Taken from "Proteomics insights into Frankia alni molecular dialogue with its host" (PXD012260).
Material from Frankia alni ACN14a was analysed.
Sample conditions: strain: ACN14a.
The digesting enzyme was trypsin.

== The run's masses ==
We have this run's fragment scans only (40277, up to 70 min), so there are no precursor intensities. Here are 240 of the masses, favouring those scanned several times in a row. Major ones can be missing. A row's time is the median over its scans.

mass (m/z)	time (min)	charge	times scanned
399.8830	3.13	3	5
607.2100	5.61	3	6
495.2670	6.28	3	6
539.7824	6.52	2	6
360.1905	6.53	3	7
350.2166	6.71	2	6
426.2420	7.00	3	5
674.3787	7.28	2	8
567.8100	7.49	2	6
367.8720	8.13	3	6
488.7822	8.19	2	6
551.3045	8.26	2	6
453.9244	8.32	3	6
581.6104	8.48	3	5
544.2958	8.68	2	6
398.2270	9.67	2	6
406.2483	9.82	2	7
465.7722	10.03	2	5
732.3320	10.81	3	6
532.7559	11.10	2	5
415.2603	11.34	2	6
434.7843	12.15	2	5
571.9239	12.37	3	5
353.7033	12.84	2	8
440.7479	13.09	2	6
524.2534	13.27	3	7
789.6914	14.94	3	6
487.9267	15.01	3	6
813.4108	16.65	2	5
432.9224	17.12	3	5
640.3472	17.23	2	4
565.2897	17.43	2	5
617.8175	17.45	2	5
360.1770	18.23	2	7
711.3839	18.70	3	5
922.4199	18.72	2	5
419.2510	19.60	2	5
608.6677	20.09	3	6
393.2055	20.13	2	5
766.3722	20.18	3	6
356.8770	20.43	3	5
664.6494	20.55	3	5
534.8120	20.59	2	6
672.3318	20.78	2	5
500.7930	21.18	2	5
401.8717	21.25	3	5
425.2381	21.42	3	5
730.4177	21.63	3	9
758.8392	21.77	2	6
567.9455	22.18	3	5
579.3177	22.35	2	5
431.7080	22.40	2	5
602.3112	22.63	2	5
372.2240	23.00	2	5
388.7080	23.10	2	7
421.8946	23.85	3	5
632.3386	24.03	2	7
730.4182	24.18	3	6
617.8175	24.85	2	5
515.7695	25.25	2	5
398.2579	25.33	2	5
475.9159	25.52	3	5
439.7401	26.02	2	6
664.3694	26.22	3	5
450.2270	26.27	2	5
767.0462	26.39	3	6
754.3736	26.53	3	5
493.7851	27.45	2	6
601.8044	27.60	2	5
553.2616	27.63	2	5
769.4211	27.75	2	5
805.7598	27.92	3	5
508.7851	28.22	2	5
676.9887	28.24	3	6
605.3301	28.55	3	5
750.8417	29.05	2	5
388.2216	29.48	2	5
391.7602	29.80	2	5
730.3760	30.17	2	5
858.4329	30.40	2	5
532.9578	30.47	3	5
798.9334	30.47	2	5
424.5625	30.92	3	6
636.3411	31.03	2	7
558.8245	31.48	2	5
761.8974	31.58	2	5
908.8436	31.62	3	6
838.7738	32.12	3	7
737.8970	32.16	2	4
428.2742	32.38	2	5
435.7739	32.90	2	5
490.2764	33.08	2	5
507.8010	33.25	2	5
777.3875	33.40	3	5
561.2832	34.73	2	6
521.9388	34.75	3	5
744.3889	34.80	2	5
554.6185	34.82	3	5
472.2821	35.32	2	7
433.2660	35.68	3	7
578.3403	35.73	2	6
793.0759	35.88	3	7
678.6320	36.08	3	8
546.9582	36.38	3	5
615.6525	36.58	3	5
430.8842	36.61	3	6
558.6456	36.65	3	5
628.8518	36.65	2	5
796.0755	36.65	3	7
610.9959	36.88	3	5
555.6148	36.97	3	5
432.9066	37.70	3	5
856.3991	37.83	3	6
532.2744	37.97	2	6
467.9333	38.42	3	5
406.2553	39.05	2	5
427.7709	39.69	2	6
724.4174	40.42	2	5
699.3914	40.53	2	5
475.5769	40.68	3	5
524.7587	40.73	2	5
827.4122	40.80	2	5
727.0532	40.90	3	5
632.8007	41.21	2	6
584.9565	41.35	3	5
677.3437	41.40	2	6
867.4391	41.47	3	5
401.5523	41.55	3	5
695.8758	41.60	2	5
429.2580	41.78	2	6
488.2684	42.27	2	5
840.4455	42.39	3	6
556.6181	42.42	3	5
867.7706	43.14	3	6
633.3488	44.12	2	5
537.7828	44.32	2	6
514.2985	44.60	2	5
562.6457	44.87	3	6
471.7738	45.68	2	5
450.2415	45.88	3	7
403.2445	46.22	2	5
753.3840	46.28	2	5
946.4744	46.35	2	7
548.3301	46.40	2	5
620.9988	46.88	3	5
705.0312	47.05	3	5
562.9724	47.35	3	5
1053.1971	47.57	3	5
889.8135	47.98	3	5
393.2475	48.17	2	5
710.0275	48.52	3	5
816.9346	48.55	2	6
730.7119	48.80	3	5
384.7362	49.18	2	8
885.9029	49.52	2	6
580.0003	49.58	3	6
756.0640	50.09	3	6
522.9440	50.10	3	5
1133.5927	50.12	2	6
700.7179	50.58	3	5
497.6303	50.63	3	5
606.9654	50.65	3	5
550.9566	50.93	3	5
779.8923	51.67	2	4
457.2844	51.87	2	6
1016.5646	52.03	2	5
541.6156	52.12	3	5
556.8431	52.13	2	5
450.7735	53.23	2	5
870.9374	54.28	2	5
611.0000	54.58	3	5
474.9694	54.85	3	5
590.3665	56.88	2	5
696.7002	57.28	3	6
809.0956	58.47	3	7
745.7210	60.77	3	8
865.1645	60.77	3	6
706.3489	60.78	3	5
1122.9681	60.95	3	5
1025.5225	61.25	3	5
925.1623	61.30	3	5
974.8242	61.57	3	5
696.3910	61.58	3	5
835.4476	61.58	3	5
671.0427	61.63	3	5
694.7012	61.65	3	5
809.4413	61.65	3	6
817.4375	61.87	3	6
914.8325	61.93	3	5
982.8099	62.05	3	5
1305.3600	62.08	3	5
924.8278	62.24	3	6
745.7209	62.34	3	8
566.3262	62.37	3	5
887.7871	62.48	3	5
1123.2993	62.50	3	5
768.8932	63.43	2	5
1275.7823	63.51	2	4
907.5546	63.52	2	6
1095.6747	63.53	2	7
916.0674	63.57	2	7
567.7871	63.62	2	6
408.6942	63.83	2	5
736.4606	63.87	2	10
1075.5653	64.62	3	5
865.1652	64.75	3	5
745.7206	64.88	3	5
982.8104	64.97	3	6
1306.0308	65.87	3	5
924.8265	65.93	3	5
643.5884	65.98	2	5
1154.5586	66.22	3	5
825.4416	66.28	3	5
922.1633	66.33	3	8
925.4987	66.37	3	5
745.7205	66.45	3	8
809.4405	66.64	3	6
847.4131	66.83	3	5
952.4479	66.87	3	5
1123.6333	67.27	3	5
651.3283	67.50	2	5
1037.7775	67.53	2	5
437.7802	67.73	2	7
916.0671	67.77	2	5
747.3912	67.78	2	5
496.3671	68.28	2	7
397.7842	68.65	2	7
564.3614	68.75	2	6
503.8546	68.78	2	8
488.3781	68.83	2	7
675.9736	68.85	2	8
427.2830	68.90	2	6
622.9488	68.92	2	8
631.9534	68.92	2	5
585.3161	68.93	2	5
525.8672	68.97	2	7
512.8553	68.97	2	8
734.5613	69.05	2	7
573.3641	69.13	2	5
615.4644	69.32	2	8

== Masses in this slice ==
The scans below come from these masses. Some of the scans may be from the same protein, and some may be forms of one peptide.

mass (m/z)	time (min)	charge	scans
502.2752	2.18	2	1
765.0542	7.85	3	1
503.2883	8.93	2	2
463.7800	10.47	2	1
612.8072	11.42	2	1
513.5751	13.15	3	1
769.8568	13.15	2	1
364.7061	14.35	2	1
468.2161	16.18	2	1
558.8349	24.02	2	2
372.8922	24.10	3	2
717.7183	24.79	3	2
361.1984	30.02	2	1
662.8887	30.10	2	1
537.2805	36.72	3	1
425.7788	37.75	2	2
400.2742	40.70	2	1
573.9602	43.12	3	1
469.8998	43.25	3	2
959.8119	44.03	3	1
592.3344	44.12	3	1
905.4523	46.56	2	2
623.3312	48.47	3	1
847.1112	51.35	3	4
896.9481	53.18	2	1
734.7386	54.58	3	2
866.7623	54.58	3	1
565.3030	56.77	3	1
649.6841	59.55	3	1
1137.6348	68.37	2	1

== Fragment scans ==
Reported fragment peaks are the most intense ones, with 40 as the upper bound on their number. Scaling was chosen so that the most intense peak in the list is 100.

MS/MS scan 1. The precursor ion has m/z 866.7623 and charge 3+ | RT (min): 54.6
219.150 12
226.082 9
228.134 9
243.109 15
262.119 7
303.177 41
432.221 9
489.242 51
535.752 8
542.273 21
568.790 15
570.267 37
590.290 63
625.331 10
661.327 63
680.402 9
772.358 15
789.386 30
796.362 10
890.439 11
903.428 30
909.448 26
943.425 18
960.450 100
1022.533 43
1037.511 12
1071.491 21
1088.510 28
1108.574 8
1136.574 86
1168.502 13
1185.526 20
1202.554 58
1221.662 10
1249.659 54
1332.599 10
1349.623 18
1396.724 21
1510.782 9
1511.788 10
Possible sequences: {"VFDAHPELLNLFNQGNQATGEQR": 0.99}
Protein: nitric oxide dioxygenase (hmpA, Q0RFT4)
Ions assigned: {"a2": 219.150, "internal LN": 228.134, "internal NQ": 243.109, "internal FN": 262.119, "y2": 303.177, "y3": 432.221, "y4": 489.242, "y10-H2O²⁺": 535.752, "a5": 542.273, "b10²⁺": 568.790, "b5": 570.267, "y5": 590.290, "b11²⁺": 625.331, "y6": 661.327, "internal PELLNL": 680.402, "y7-NH3": 772.358, "y7": 789.386, "b7": 796.362, "y8": 903.428, "b8": 909.448, "y9-NH3": 943.425, "y9": 960.450, "b9": 1022.533, "y10-NH3": 1071.491, "y10": 1088.510, "a10": 1108.574, "b10": 1136.574, "y11-NH3": 1185.526, "y11": 1202.554, "a11": 1221.662, "b11": 1249.659, "y12-NH3": 1332.599, "y12": 1349.623, "b12": 1396.724, "b13": 1510.782, "b13+i": 1511.788}

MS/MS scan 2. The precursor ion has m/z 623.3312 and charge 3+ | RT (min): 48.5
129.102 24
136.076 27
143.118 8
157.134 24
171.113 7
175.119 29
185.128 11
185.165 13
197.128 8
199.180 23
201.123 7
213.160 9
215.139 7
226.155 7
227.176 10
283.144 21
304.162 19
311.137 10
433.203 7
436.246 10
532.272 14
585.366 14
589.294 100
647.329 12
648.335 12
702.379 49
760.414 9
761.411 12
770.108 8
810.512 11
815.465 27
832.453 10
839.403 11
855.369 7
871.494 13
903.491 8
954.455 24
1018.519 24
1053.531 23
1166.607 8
Possible sequences: {"YFATKEDVVLLGVEER": 0.99}
Protein: TetR family transcriptional regulator (FRAAL4751, Q0RGJ5)
Ions assigned: {"imm. Y": 136.076, "internal LG-CO": 143.118, "internal LG": 171.113, "y1": 175.119, "internal VL-CO": 185.165, "internal LL-CO": 199.180, "internal VL": 213.160, "internal LL": 227.176, "a2": 283.144, "y2": 304.162, "b2": 311.137, "y3": 433.203, "y4": 532.272, "y5": 589.294, "y6": 702.379, "y7": 815.465, "b8": 954.455, "b9": 1053.531, "b10": 1166.607}

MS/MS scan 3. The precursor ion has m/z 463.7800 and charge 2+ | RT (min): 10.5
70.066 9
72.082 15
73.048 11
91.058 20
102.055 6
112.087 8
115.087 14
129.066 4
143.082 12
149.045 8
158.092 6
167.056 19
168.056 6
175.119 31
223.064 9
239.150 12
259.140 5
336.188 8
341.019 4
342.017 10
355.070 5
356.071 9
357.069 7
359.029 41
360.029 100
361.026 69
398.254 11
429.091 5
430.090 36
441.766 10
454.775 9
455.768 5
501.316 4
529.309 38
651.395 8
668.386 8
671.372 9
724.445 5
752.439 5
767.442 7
Possible sequences: {"AAVRPGVTR": 0.99}
Protein: Cystathionine gamma-synthase, PLP-dependent (metB, Q0RSL0)
Ions assigned: {"imm. P": 70.066, "imm. V": 72.082, "imm. R-NH3": 112.087, "a2": 115.087, "b2": 143.082, "y1-NH3": 158.092, "y1": 175.119, "b5-H2O²⁺": 239.150, "y2-NH3": 259.140, "b4": 398.254, "parent-H2O²⁺": 454.775, "y5": 529.309, "b7": 651.395, "y6-NH3": 668.386, "a8": 724.445, "b8": 752.439}

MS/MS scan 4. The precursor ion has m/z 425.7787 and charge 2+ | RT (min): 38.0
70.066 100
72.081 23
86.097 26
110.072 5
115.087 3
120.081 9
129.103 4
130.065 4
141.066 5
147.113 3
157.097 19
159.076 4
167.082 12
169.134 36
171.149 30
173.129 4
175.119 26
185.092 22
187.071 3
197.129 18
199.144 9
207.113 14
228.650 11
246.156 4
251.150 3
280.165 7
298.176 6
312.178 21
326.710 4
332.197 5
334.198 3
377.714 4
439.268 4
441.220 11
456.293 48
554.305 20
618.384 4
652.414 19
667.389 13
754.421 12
Possible sequences: {"VVPVPALR": 0.90}
Protein: Acyl-CoA synthetase, long-chain fatty acid:CoA ligase (FRAAL3553, Q0RJW4)
Ions assigned: {"imm. P": 70.066, "imm. V": 72.081, "imm. L/I": 86.097, "internal VP-CO": 169.134, "a2": 171.149, "y1": 175.119, "internal VP": 197.129, "b2": 199.144, "y4²⁺": 228.650, "y6²⁺": 326.710, "y4-NH3": 439.268, "y4": 456.293, "y6": 652.414}

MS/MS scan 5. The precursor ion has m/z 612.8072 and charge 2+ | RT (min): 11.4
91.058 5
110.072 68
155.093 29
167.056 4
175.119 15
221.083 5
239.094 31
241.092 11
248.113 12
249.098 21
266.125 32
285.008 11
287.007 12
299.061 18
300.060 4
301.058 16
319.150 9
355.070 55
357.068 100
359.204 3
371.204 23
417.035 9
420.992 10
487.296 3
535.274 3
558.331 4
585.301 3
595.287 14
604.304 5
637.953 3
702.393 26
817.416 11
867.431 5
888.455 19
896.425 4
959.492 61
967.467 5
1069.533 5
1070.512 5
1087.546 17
Possible sequences: {"HQAADGSAAQLR": 0.99}
Protein: MinD-like ATPase involved in chromosome partitioning or flagellar assembly (FRAAL0040, Q0RUL6)
Ions assigned: {"imm. H": 110.072, "y1": 175.119, "b2-H2O": 248.113, "b2-NH3": 249.098, "b2": 266.125, "b3-H2O": 319.150, "y4": 487.296, "y11-H2O²⁺": 535.274, "y5": 558.331, "y7": 702.393, "y8": 817.416, "y9": 888.455, "y10": 959.492, "y11-H2O": 1069.533, "y11-NH3": 1070.512, "y11": 1087.546}

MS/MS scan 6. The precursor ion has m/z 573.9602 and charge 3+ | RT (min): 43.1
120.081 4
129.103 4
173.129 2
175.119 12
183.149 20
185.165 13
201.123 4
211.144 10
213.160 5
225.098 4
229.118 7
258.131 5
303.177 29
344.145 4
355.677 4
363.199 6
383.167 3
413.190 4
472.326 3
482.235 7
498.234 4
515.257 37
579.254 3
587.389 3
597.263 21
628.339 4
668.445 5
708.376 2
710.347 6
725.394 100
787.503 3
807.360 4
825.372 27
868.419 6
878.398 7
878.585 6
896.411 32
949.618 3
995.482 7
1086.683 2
Possible sequences: {"HSGTVDLDAVPLPDGAR": 0.99}
Protein: nitric oxide dioxygenase (hmpA, Q0RFT4)
Ions assigned: {"internal TV-CO": 173.129, "y1": 175.119, "internal PL-CO": 183.149, "internal TV": 201.123, "internal PL": 211.144, "b2": 225.098, "internal DL": 229.118, "y5²⁺": 258.131, "y3": 303.177, "internal DLD": 344.145, "b7²⁺": 355.677, "y7²⁺": 363.199, "b4": 383.167, "b8²⁺": 413.190, "b5": 482.235, "y5": 515.257, "b6-H2O": 579.254, "b6": 597.263, "y6": 628.339, "b7": 710.347, "y7": 725.394, "b8-H2O": 807.360, "b8": 825.372, "a9": 868.419, "b9-H2O": 878.398, "b9": 896.411, "b10": 995.482}

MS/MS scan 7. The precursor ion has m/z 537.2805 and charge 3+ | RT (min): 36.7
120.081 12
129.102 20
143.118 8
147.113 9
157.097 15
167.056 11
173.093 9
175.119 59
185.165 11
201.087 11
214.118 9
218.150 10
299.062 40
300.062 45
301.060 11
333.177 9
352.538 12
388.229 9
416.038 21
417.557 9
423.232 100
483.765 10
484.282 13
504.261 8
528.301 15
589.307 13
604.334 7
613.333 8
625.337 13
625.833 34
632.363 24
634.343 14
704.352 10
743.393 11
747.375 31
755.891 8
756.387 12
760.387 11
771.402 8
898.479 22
Possible sequences: {"VGADPDRVWRPWR": 0.98}
Protein: nitric oxide dioxygenase (hmpA, Q0RFT4)
Ions assigned: {"a2": 129.102, "b2": 157.097, "y1": 175.119, "y12³⁺": 504.261, "y7²⁺": 528.301, "b11²⁺": 625.337, "y9-NH3²⁺": 625.833, "y9²⁺": 634.343, "y12-NH3²⁺": 747.375, "y12²⁺": 755.891, "y12²⁺+i": 756.387}

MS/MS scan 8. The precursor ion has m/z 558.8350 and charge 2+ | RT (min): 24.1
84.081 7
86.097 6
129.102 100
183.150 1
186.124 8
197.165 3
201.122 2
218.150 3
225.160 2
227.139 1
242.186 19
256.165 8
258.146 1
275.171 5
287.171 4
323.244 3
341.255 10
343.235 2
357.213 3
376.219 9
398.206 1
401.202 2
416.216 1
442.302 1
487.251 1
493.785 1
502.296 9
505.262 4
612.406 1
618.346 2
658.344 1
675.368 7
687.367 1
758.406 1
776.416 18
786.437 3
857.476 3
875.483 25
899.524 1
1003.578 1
Possible sequences: {"LKVTGIETGKA": 0.99}
Protein: 50S ribosomal protein L21 (rplU, Q0RPF8)
Ions assigned: {"imm. K-NH3": 84.081, "imm. L/I": 86.097, "internal GK": 186.124, "y2-NH3": 201.122, "y2": 218.150, "b2-NH3": 225.160, "b2": 242.186, "y3-NH3": 258.146, "y3": 275.171, "internal TGK": 287.171, "b3-H2O": 323.244, "b3": 341.255, "y4": 376.219, "internal TGIE": 401.202, "internal ETGK": 416.216, "b4": 442.302, "y5-H2O": 487.251, "y10-NH3²⁺": 493.785, "y10²⁺": 502.296, "y5": 505.262, "b6": 612.406, "y6": 618.346, "y7-NH3": 658.344, "y7": 675.368, "y8-H2O": 758.406, "y8": 776.416, "y9-H2O": 857.476, "y9": 875.483, "b9": 899.524, "y10": 1003.578}

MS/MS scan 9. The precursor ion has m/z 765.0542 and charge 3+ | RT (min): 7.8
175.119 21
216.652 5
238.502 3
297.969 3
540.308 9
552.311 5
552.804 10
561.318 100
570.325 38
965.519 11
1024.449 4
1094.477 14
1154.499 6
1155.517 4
Possible sequences: no peptide assigned

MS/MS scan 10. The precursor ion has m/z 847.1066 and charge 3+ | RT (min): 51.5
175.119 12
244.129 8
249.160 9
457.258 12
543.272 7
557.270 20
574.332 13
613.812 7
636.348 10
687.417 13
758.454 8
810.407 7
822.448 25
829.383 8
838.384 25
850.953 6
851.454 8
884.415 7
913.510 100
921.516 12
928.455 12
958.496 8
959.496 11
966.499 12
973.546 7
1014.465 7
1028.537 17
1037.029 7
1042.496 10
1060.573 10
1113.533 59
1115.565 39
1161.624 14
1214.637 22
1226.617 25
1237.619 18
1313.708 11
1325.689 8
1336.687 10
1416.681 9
Possible sequences: {"YLGGHSDVVGGAIVVSDPELGTQLR": 0.99}
Protein: Cystathionine gamma-synthase, PLP-dependent (metB, Q0RSL0)
Ions assigned: {"y1": 175.119, "a2": 249.160, "y8²⁺": 457.258, "b12²⁺": 557.270, "y5": 574.332, "b13²⁺": 613.812, "y6": 687.417, "b8": 829.383, "y8": 913.510, "b9": 928.455, "y9": 1028.537, "b11": 1042.496, "b12": 1113.533, "y10": 1115.565, "y11": 1214.637, "b13": 1226.617, "y12": 1313.708, "b14": 1325.689}
Likely co-fragmented peptide: AKSESFAYPAINVTSSQTLNAALR (3+), giving y7 758.454, b8 884.415, y9 973.546, y10 1060.573, y11 1161.624

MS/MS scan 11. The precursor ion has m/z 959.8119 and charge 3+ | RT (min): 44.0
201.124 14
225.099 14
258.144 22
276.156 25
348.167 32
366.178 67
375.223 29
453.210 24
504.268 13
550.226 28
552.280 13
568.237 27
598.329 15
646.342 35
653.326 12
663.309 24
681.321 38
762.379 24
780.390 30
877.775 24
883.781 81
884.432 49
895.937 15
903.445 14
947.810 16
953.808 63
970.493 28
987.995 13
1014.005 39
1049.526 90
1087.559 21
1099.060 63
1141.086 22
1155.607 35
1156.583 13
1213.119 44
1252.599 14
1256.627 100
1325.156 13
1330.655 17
Possible sequences: {"EVHSDLVASGALRPDQDLAAADAAEVEK": 0.99}
Protein: Uncharacterized protein (FRAAL5893, Q0RDF1)
Ions assigned: {"a2": 201.124, "internal HS": 225.099, "y2-H2O": 258.144, "y2": 276.156, "b3-H2O": 348.167, "b3": 366.178, "y3": 375.223, "b4": 453.210, "y4": 504.268, "b5-H2O": 550.226, "b5": 568.237, "y6": 646.342, "a6": 653.326, "b6-H2O": 663.309, "b6": 681.321, "b7-H2O": 762.379, "b7": 780.390, "y26³⁺": 883.781, "b17²⁺": 895.937, "y9": 903.445, "parent-H2O³⁺": 953.808, "y19²⁺": 970.493, "b19²⁺": 987.995, "y20²⁺": 1014.005, "y21²⁺": 1049.526, "y11": 1087.559, "y22²⁺": 1099.060, "y23²⁺": 1155.607, "y24²⁺": 1213.119, "y25²⁺": 1256.627, "y26²⁺": 1325.156, "y13": 1330.655}

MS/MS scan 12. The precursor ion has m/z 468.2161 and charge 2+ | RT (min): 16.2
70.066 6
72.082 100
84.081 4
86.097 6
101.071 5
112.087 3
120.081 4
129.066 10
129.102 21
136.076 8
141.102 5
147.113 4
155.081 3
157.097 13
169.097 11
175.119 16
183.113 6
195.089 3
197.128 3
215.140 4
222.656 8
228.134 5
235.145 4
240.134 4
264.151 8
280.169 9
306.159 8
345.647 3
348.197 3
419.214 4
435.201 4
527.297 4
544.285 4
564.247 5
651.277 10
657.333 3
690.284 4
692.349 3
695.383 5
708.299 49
Possible sequences: {"AGVGSEEMR": 0.99}
Protein: Uncharacterized protein (FRAAL5893, Q0RDF1)
Ions assigned: {"imm. V": 72.082, "a2": 101.071, "imm. R-NH3": 112.087, "b2": 129.066, "internal GV-CO": 129.102, "internal GV": 157.097, "y1": 175.119, "b3": 228.134, "y2": 306.159, "y6-H2O²⁺": 345.647, "y3": 435.201, "y4": 564.247, "y5": 651.277, "y6-H2O": 690.284, "y6": 708.299}

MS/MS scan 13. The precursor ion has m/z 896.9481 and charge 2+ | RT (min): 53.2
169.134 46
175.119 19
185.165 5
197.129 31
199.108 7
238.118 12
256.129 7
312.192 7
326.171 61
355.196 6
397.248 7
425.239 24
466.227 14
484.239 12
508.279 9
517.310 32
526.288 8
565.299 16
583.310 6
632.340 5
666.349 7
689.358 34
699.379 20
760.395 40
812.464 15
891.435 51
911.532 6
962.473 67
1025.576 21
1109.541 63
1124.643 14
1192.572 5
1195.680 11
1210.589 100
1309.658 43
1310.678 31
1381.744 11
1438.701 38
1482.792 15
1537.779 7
Possible sequences: {"GTPVEVTFAMAGDQTIR": 0.99}
Protein: Uncharacterized protein (FRAAL5893, Q0RDF1)
Ions assigned: {"internal PV-CO": 169.134, "y1": 175.119, "internal PV": 197.129, "b3-H2O": 238.118, "b3": 256.129, "internal PVE": 326.171, "b4": 355.196, "internal PVEV": 425.239, "b5-H2O": 466.227, "b5": 484.239, "y4": 517.310, "internal PVEVT": 526.288, "b6-H2O": 565.299, "b6": 583.310, "y5": 632.340, "b7-H2O": 666.349, "y6": 689.358, "y7": 760.395, "y8": 891.435, "y9": 962.473, "y10": 1109.541, "y11-H2O": 1192.572, "y11": 1210.589, "y12": 1309.658, "y13": 1438.701, "y14": 1537.779}
Likely co-fragmented peptide: TPITADAVNVLPVAEAGR (2+), giving b2 199.108, b3 312.192, y7 699.379, y8 812.464, y9 911.532, y10 1025.576, y11 1124.643, y12 1195.680, y14 1381.744, y15 1482.792

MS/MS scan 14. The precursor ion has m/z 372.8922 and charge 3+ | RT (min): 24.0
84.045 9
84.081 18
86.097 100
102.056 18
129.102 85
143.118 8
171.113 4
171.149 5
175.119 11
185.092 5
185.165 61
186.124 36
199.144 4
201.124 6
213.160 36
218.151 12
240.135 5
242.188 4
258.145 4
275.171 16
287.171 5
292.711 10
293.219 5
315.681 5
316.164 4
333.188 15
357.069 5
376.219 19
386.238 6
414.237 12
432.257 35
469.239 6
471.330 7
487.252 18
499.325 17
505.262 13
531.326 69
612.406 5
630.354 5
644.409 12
Same neutral mass as scan 8, in a different charge state and at about the same time. Shared peaks include that scan's b2, b6, y2, y3, y4 and y5.
Possible sequences: {"LKVTGIETGKA": 0.98}
Protein: 50S ribosomal protein L21 (rplU, Q0RPF8)
Ions assigned: {"imm. E-H2O": 84.045, "imm. K-NH3": 84.081, "imm. L/I": 86.097, "imm. E": 102.056, "y2-NH3": 201.124, "y2": 218.151, "b2": 242.188, "y3-NH3": 258.145, "y3": 275.171, "internal TGK": 287.171, "y4": 376.219, "internal KVTG": 386.238, "a5": 471.330, "y5-H2O": 487.252, "b5": 499.325, "y5": 505.262, "b6": 612.406}
Likely co-fragmented peptide: VLVVASR (2+), giving y1 175.119, b2 213.160, y3 333.188, y4 432.257, y5 531.326, y6 644.409

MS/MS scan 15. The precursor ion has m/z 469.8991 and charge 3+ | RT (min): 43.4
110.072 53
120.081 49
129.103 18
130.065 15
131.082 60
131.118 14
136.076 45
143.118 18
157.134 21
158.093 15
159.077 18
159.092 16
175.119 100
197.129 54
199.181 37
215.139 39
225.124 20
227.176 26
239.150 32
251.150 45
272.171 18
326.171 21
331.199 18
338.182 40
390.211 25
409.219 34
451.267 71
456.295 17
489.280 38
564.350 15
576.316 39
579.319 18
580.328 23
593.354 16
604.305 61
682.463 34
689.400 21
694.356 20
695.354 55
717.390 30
Possible sequences: {"FGHC[Carbamidomethyl]LNDLLYR": 0.90}
Protein: Formyltetrahydrofolate deformylase (purU, Q0RNC9)
Ions assigned: {"imm. H": 110.072, "imm. F": 120.081, "imm. Y": 136.076, "y1-NH3": 158.093, "y1": 175.119, "y2": 338.182, "y3": 451.267, "y4": 564.350}
Likely co-fragmented peptide: LHPDLILDVQSR (3+), giving b2 251.150, y3 390.211, y4 489.280, b5 576.316, y5 604.305, b6 689.400, y6 717.390

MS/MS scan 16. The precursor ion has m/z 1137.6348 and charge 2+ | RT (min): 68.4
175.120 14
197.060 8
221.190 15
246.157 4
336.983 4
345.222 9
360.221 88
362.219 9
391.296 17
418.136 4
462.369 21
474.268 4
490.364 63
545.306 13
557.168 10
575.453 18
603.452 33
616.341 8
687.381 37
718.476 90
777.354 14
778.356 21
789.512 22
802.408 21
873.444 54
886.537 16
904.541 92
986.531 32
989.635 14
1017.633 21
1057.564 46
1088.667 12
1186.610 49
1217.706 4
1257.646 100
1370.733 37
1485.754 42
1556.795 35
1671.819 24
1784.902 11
Possible sequences: no confident match

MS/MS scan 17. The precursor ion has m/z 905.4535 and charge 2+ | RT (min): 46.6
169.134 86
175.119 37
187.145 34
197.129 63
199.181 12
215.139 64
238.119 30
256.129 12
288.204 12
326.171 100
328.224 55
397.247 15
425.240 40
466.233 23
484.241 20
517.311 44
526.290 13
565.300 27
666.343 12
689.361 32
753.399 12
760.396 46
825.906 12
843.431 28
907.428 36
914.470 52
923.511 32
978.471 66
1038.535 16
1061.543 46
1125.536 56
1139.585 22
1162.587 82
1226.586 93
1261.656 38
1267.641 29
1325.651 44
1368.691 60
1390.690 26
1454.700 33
Possible sequences: {"GTPVEVTFAM[Oxidation]AGDQTIR as its M+1 isotope": 0.99}
Protein: Uncharacterized protein (FRAAL5893, Q0RDF1)
Ions assigned: {"internal PV-CO": 169.134, "y1": 175.119, "internal TI-CO": 187.145, "internal PV": 197.129, "internal TI": 215.139, "b3-H2O": 238.119, "b3": 256.129, "y2": 288.204, "internal PVE": 326.171, "internal PVEV": 425.240, "b5-H2O": 466.233, "b5": 484.241, "y4": 517.311, "internal PVEVT": 526.290, "b6-H2O": 565.300, "b7-H2O": 666.343, "y6": 689.361, "y7": 760.396, "y15²⁺": 825.906, "y8-CH4SO": 843.431, "y8": 907.428, "y9-CH4SO": 914.470, "y9": 978.471, "y10-CH4SO": 1061.543, "y10": 1125.536, "y11-CH4SO": 1162.587, "y11": 1226.586, "y12-CH4SO": 1261.656, "y12": 1325.651, "y13-CH4SO": 1390.690, "y13": 1454.700}

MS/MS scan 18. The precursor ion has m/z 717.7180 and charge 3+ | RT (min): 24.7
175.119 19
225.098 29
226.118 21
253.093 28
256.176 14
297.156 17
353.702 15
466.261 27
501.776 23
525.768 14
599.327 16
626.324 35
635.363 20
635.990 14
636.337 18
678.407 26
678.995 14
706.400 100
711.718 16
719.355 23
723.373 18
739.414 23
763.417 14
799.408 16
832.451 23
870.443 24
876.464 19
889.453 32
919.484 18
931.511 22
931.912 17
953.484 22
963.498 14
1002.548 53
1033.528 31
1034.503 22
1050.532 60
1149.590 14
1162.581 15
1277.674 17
Possible sequences: {"RVPGPAGAPAGAVSSHLHDQVK": 0.99}
Protein: nitric oxide dioxygenase (hmpA, Q0RFT4)
Ions assigned: {"internal SH": 225.098, "internal GPA": 226.118, "internal HD": 253.093, "b2": 256.176, "internal PAGA": 297.156, "b8²⁺": 353.702, "b11²⁺": 466.261, "b12²⁺": 501.776, "y9²⁺": 525.768, "y5": 626.324, "b7": 635.363, "a8": 678.407, "b8": 706.400, "parent-H2O³⁺": 711.718, "y14²⁺": 723.373, "y6": 739.414, "b17²⁺": 763.417, "y7": 876.464, "b19²⁺": 889.453, "b11": 931.511, "b20²⁺": 953.484, "y8": 963.498, "b12": 1002.548, "y9": 1050.532, "y10": 1149.590, "y12": 1277.674}

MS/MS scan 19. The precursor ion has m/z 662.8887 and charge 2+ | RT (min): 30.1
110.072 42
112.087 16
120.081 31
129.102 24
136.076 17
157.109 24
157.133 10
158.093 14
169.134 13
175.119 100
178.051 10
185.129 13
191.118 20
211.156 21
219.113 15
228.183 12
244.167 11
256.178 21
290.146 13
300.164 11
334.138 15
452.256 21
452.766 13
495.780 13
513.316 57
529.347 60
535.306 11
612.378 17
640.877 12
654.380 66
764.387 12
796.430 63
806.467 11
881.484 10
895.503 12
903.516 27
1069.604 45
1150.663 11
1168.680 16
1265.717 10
Possible sequences: {"RVPVTQDVLAAR": 0.90}
Protein: Acyl-CoA synthetase, long-chain fatty acid:CoA ligase (FRAAL3553, Q0RJW4)
Ions assigned: {"imm. R-NH3": 112.087, "y1-H2O": 157.109, "internal LA-CO": 157.133, "y1-NH3": 158.093, "y1": 175.119, "internal LA": 185.129, "a2": 228.183, "b2": 256.178, "y5": 529.347, "y10²⁺": 535.306, "parent-NH3²⁺": 654.380, "b7": 796.430, "b8": 895.503, "y10": 1069.604, "b11": 1150.663, "y11": 1168.680}

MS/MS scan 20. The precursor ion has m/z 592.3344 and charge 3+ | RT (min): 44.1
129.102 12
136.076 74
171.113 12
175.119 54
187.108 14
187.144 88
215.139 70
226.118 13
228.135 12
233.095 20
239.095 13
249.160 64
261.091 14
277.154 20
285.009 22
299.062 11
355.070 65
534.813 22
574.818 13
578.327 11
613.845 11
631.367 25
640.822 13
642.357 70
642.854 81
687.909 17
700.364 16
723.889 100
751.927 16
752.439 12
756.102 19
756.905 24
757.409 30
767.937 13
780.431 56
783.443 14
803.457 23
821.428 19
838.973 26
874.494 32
Possible sequences: {"TLIYGASPISPETLRR as its M+1 isotope": 0.90}
Protein: Acyl-CoA synthetase, long-chain fatty acid:CoA ligase (FRAAL3553, Q0RJW4)
Ions assigned: {"imm. Y": 136.076, "y1": 175.119, "a2": 187.144, "b2": 215.139, "internal IY-CO": 249.160, "internal IY": 277.154, "y9²⁺": 534.813, "y10²⁺": 578.327, "y11²⁺": 613.845, "y12²⁺": 642.357, "y12²⁺+i": 642.854, "y13²⁺": 723.889, "y14²⁺": 780.431}

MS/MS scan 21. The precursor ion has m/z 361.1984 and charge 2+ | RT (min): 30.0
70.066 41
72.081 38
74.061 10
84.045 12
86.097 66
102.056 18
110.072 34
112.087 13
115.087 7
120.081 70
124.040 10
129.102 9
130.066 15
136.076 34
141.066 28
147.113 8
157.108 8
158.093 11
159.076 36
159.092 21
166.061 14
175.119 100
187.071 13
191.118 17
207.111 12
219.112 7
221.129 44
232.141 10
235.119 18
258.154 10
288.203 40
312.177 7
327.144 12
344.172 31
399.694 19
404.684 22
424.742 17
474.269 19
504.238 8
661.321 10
Possible sequences: not identified

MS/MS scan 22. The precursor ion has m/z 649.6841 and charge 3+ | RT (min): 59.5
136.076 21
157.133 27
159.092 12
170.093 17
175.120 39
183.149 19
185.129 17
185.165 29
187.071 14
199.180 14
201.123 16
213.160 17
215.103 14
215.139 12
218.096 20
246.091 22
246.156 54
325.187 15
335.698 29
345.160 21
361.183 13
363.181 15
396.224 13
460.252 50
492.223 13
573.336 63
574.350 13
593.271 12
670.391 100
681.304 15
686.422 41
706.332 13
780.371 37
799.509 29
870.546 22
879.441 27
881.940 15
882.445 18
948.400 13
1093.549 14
Possible sequences: {"VPAYWYVVDALPLNAAGK": 0.90}
Protein: Acyl-CoA synthetase, long-chain fatty acid:CoA ligase (FRAAL3553, Q0RJW4)
Ions assigned: {"imm. Y": 136.076, "imm. W": 159.092, "internal PLN": 325.187, "y7²⁺": 335.698, "internal PLNA": 396.224, "y5": 460.252, "y6": 573.336, "y7": 670.391, "internal PAYWY": 681.304, "b6": 780.371, "b7": 879.441}
Likely co-fragmented peptide: NM[Oxidation]VTGASTADLALLLVDAR (3+), giving y1 175.120, y2 246.156, y3 361.183, y6 686.422, y7 799.509, y8 870.546

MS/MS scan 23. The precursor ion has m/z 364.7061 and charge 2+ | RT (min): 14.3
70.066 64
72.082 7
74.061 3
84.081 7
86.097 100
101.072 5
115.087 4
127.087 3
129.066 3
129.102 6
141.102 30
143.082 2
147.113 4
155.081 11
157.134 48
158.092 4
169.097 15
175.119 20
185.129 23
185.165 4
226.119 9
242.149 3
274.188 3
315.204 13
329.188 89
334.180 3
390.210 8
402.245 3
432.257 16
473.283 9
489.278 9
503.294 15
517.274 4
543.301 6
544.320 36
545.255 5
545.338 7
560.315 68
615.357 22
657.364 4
Possible sequences: {"APGAGSLR": 0.99}
Protein: nitric oxide dioxygenase (hmpA, Q0RFT4)
Ions assigned: {"imm. P": 70.066, "imm. L/I": 86.097, "internal GA-CO": 101.072, "internal PG-CO": 127.087, "internal GA": 129.066, "a2": 141.102, "internal PG": 155.081, "y1-NH3": 158.092, "b2": 169.097, "y1": 175.119, "b3": 226.119, "y7²⁺": 329.188, "y4": 432.257, "y5": 503.294, "y6": 560.315, "y7": 657.364}

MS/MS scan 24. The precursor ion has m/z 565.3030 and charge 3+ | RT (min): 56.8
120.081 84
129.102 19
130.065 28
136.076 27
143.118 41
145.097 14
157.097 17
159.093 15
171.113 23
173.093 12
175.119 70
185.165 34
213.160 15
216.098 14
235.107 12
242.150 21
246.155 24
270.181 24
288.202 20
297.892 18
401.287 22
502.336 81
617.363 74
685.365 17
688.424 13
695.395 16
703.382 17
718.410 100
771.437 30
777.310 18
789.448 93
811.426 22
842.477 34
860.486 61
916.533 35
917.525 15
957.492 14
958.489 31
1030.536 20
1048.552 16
Possible sequences: {"VGLAFSAGMAATDTLLR": 0.99}
Protein: Cystathionine gamma-synthase, PLP-dependent (metB, Q0RSL0)
Ions assigned: {"imm. F": 120.081, "a2": 129.102, "internal GL-CO": 143.118, "internal AT-CO": 145.097, "b2": 157.097, "internal GL": 171.113, "internal AT": 173.093, "y1": 175.119, "internal SAG": 216.098, "internal FS": 235.107, "internal GLA": 242.150, "b3": 270.181, "y2": 288.202, "y3": 401.287, "y4": 502.336, "y5": 617.363, "b8-H2O": 685.365, "b8": 703.382, "y6": 718.410, "y7-H2O": 771.437, "y7": 789.448, "y8-H2O": 842.477, "y8": 860.486, "b11-H2O": 958.489, "y10-H2O": 1030.536, "y10": 1048.552}

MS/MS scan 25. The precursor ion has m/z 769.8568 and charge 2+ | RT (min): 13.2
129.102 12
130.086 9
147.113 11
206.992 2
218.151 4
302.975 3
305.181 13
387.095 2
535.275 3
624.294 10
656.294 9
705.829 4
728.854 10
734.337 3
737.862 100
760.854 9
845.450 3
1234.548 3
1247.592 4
Possible sequences: {"AGVGSEEM[Oxidation]RATESAK": 0.99}
Protein: Uncharacterized protein (FRAAL5893, Q0RDF1)
Ions assigned: {"y1-H2O": 129.102, "y1-NH3": 130.086, "y1": 147.113, "y2": 218.151, "y3": 305.181, "y5": 535.275, "y12-CH4SO²⁺": 624.294, "y12²⁺": 656.294, "y13²⁺": 705.829, "y14²⁺": 734.337, "parent-CH4SO²⁺": 737.862, "parent-H2O²⁺": 760.854, "y8-CH4SO": 845.450, "b12": 1234.548, "y12-CH4SO": 1247.592}

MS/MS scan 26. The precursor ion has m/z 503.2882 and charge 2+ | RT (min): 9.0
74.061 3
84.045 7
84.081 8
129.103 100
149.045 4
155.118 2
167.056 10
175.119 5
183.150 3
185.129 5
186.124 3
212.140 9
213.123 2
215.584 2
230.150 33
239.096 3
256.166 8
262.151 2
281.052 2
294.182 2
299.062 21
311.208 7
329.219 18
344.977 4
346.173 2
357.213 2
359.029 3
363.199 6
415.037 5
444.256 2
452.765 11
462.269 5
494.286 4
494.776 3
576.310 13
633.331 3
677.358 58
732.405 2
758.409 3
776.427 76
Possible sequences: {"TKVTNVTSR": 0.99}
Protein: Uncharacterized protein (FRAAL5893, Q0RDF1)
Ions assigned: {"a1": 74.061, "imm. K-NH3": 84.081, "y1": 175.119, "b2-H2O": 212.140, "b2-NH3": 213.123, "b2": 230.150, "y2": 262.151, "b3-H2O": 311.208, "b3": 329.219, "y3-NH3": 346.173, "y3": 363.199, "y4-H2O": 444.256, "y8²⁺": 452.765, "y4": 462.269, "parent-H2O²⁺": 494.286, "parent-NH3²⁺": 494.776, "y5": 576.310, "y6": 677.358, "y7": 776.427}

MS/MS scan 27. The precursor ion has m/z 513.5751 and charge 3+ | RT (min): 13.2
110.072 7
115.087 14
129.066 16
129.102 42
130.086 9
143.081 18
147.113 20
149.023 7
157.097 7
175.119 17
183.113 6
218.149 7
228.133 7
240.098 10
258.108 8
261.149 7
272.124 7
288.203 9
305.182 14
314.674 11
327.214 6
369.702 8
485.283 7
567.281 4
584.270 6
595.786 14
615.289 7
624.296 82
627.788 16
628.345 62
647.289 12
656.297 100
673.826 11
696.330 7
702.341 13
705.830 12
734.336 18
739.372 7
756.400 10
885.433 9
Same neutral mass as scan 25, at another charge and at about the same time. Shared peaks include scan 25's y1, y2, y3, y12²⁺, y13²⁺ and y14²⁺.
Possible sequences: {"AGVGSEEM[Oxidation]RATESAK": 0.99}
Protein: Uncharacterized protein (FRAAL5893, Q0RDF1)
Ions assigned: {"b2": 129.066, "y1-H2O": 129.102, "y1-NH3": 130.086, "y1": 147.113, "y2": 218.149, "b3": 228.133, "y3": 305.182, "y10²⁺": 584.270, "y11-CH4SO²⁺": 595.786, "y12-CH4SO²⁺": 624.296, "y11²⁺": 627.788, "y12-H2O²⁺": 647.289, "y12²⁺": 656.297, "y13-CH4SO²⁺": 673.826, "y14-CH4SO²⁺": 702.341, "y13²⁺": 705.830, "y14²⁺": 734.336}

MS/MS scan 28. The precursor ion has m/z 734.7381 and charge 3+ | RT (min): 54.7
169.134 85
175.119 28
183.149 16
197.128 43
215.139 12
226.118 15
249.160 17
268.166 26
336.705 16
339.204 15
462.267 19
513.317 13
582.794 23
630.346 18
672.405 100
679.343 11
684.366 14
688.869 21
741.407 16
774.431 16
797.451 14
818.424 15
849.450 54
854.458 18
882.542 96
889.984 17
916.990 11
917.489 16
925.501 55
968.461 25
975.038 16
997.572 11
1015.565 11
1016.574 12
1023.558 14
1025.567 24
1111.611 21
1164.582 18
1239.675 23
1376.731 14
Possible sequences: {"GVPVAAFLAHQNDPLPISVTR": 0.99}
Protein: Uncharacterized protein (FRAAL5893, Q0RDF1)
Ions assigned: {"internal VP-CO": 169.134, "y1": 175.119, "internal VP": 197.128, "internal PVA": 268.166, "y6²⁺": 336.705, "internal PVAA": 339.204, "y4": 462.267, "y6": 672.405, "y12²⁺": 688.869, "y15²⁺": 854.458, "y8": 882.542, "y16²⁺": 889.984, "y17-NH3²⁺": 916.990, "y17-NH3²⁺+i": 917.489, "y17²⁺": 925.501, "y18²⁺": 975.038, "y9": 997.572, "y19²⁺": 1023.558, "y10": 1111.611, "y11": 1239.675, "y12": 1376.731}

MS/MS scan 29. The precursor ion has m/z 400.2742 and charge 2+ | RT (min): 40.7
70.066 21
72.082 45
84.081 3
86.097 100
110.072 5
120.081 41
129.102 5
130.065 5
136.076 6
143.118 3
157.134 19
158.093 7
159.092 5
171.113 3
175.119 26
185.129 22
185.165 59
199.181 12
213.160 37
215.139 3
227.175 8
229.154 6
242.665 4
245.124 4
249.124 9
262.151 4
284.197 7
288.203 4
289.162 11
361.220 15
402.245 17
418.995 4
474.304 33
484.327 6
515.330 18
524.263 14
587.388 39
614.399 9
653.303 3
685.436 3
Possible sequences: {"VLILVSR": 0.99}
Protein: Formyltetrahydrofolate deformylase (purU, Q0RNC9)
Ions assigned: {"imm. V": 72.082, "imm. L/I": 86.097, "y1-NH3": 158.093, "y1": 175.119, "a2": 185.165, "internal LI-CO": 199.181, "b2": 213.160, "internal LI": 227.175, "y2-NH3": 245.124, "y2": 262.151, "y3": 361.220, "y4": 474.304, "y5": 587.388}
Likely co-fragmented peptide: LAVLLGGR (2+), giving b2 185.129, b3 284.197, y3 289.162, y4 402.245, y5 515.330, y6 614.399, y7 685.436

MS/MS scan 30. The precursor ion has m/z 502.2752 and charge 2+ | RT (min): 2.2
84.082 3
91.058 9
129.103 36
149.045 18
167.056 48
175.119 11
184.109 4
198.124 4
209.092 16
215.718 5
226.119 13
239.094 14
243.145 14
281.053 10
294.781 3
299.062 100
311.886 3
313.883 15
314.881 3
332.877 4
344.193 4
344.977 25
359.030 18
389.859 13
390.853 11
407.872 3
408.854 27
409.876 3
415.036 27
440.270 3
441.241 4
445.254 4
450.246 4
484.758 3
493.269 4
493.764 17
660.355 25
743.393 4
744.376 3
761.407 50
Possible sequences: {"NKTGYHKR": 0.99}
Protein: 50S ribosomal protein L21 (rplU, Q0RPF8)
Ions assigned: {"imm. K-NH3": 84.082, "y1": 175.119, "b2-NH3": 226.119, "b2": 243.145, "b3": 344.193, "y3": 440.270, "y7²⁺": 445.254, "parent-H2O²⁺": 493.269, "parent-NH3²⁺": 493.764, "y5": 660.355, "y6-H2O": 743.393, "y6-NH3": 744.376, "y6": 761.407}

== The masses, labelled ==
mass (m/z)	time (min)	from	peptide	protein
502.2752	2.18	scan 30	NKTGYHKR	rplU
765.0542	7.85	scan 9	unknown	-
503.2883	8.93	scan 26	TKVTNVTSR	Uncharacterized protein (Q0RDF1)
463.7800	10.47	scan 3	AAVRPGVTR	metB
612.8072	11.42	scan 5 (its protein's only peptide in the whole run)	HQAADGSAAQLR	MinD-like ATPase involved in chromosome partitioning or flagellar assembly (Q0RUL6) (rests on one peptide)
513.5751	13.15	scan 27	AGVGSEEM[Oxidation]RATESAK	Uncharacterized protein (Q0RDF1)
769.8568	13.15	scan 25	AGVGSEEM[Oxidation]RATESAK	Uncharacterized protein (Q0RDF1)
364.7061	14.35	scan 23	APGAGSLR	hmpA
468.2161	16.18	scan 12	AGVGSEEMR	Uncharacterized protein (Q0RDF1)
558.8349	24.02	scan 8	LKVTGIETGKA	rplU
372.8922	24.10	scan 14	LKVTGIETGKA	rplU
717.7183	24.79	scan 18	RVPGPAGAPAGAVSSHLHDQVK	hmpA
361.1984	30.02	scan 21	unknown	-
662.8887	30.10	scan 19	RVPVTQDVLAAR	Acyl-CoA synthetase, long-chain fatty acid:CoA ligase (Q0RJW4)
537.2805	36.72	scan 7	VGADPDRVWRPWR	hmpA
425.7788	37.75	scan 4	VVPVPALR	Acyl-CoA synthetase, long-chain fatty acid:CoA ligase (Q0RJW4)
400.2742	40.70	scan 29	VLILVSR	purU
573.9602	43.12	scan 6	HSGTVDLDAVPLPDGAR	hmpA
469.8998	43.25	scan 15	FGHC[Carbamidomethyl]LNDLLYR	purU
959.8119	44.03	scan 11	EVHSDLVASGALRPDQDLAAADAAEVEK	Uncharacterized protein (Q0RDF1)
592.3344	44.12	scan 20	TLIYGASPISPETLRR as its M+1 isotope	Acyl-CoA synthetase, long-chain fatty acid:CoA ligase (Q0RJW4)
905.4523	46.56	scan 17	GTPVEVTFAM[Oxidation]AGDQTIR as its M+1 isotope	Uncharacterized protein (Q0RDF1)
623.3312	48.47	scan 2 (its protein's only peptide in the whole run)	YFATKEDVVLLGVEER	TetR family transcriptional regulator (Q0RGJ5) (rests on one peptide)
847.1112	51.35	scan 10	YLGGHSDVVGGAIVVSDPELGTQLR	metB
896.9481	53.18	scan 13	GTPVEVTFAMAGDQTIR	Uncharacterized protein (Q0RDF1)
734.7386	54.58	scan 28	GVPVAAFLAHQNDPLPISVTR	Uncharacterized protein (Q0RDF1)
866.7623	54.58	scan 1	VFDAHPELLNLFNQGNQATGEQR	hmpA
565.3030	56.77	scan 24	VGLAFSAGMAATDTLLR	metB
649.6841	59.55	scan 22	VPAYWYVVDALPLNAAGK	Acyl-CoA synthetase, long-chain fatty acid:CoA ligase (Q0RJW4)
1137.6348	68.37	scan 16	unknown	-

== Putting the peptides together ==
- Scans 1, 6, 7, 18 and 23: 5 peptides of nitric oxide dioxygenase (hmpA, Q0RFT4). These scans cover residues 61-83, 176-188, 242-249, 254-275 and 391-407 of its 449 residues.
- Scans 3, 10 and 24: 3 peptides of Cystathionine gamma-synthase, PLP-dependent (metB, Q0RSL0). These scans cover residues 75-91, 138-146 and 206-230 of its 392 residues.
- Scans 4, 19, 20 and 22: 4 peptides of Acyl-CoA synthetase, long-chain fatty acid:CoA ligase (FRAAL3553, Q0RJW4). These scans cover residues 125-132, 160-171, 257-272 and 448-465 of its 488 residues.
- Scans 8, 14 and 30: 2 peptides of 50S ribosomal protein L21 (rplU, Q0RPF8). These scans cover residues 46-53 and 63-73 of its 73 residues.
- Scans 11, 12, 13, 17, 25, 26, 27 and 28: 6 peptides of Uncharacterized protein (FRAAL5893, Q0RDF1). These scans cover residues 359-386, 408-416, 426-446, 495-511 and 529-543 of its 551 residues.
- Scans 15 and 29: 2 peptides of Formyltetrahydrofolate deformylase (purU, Q0RNC9). These scans cover residues 120-137 of its 314 residues.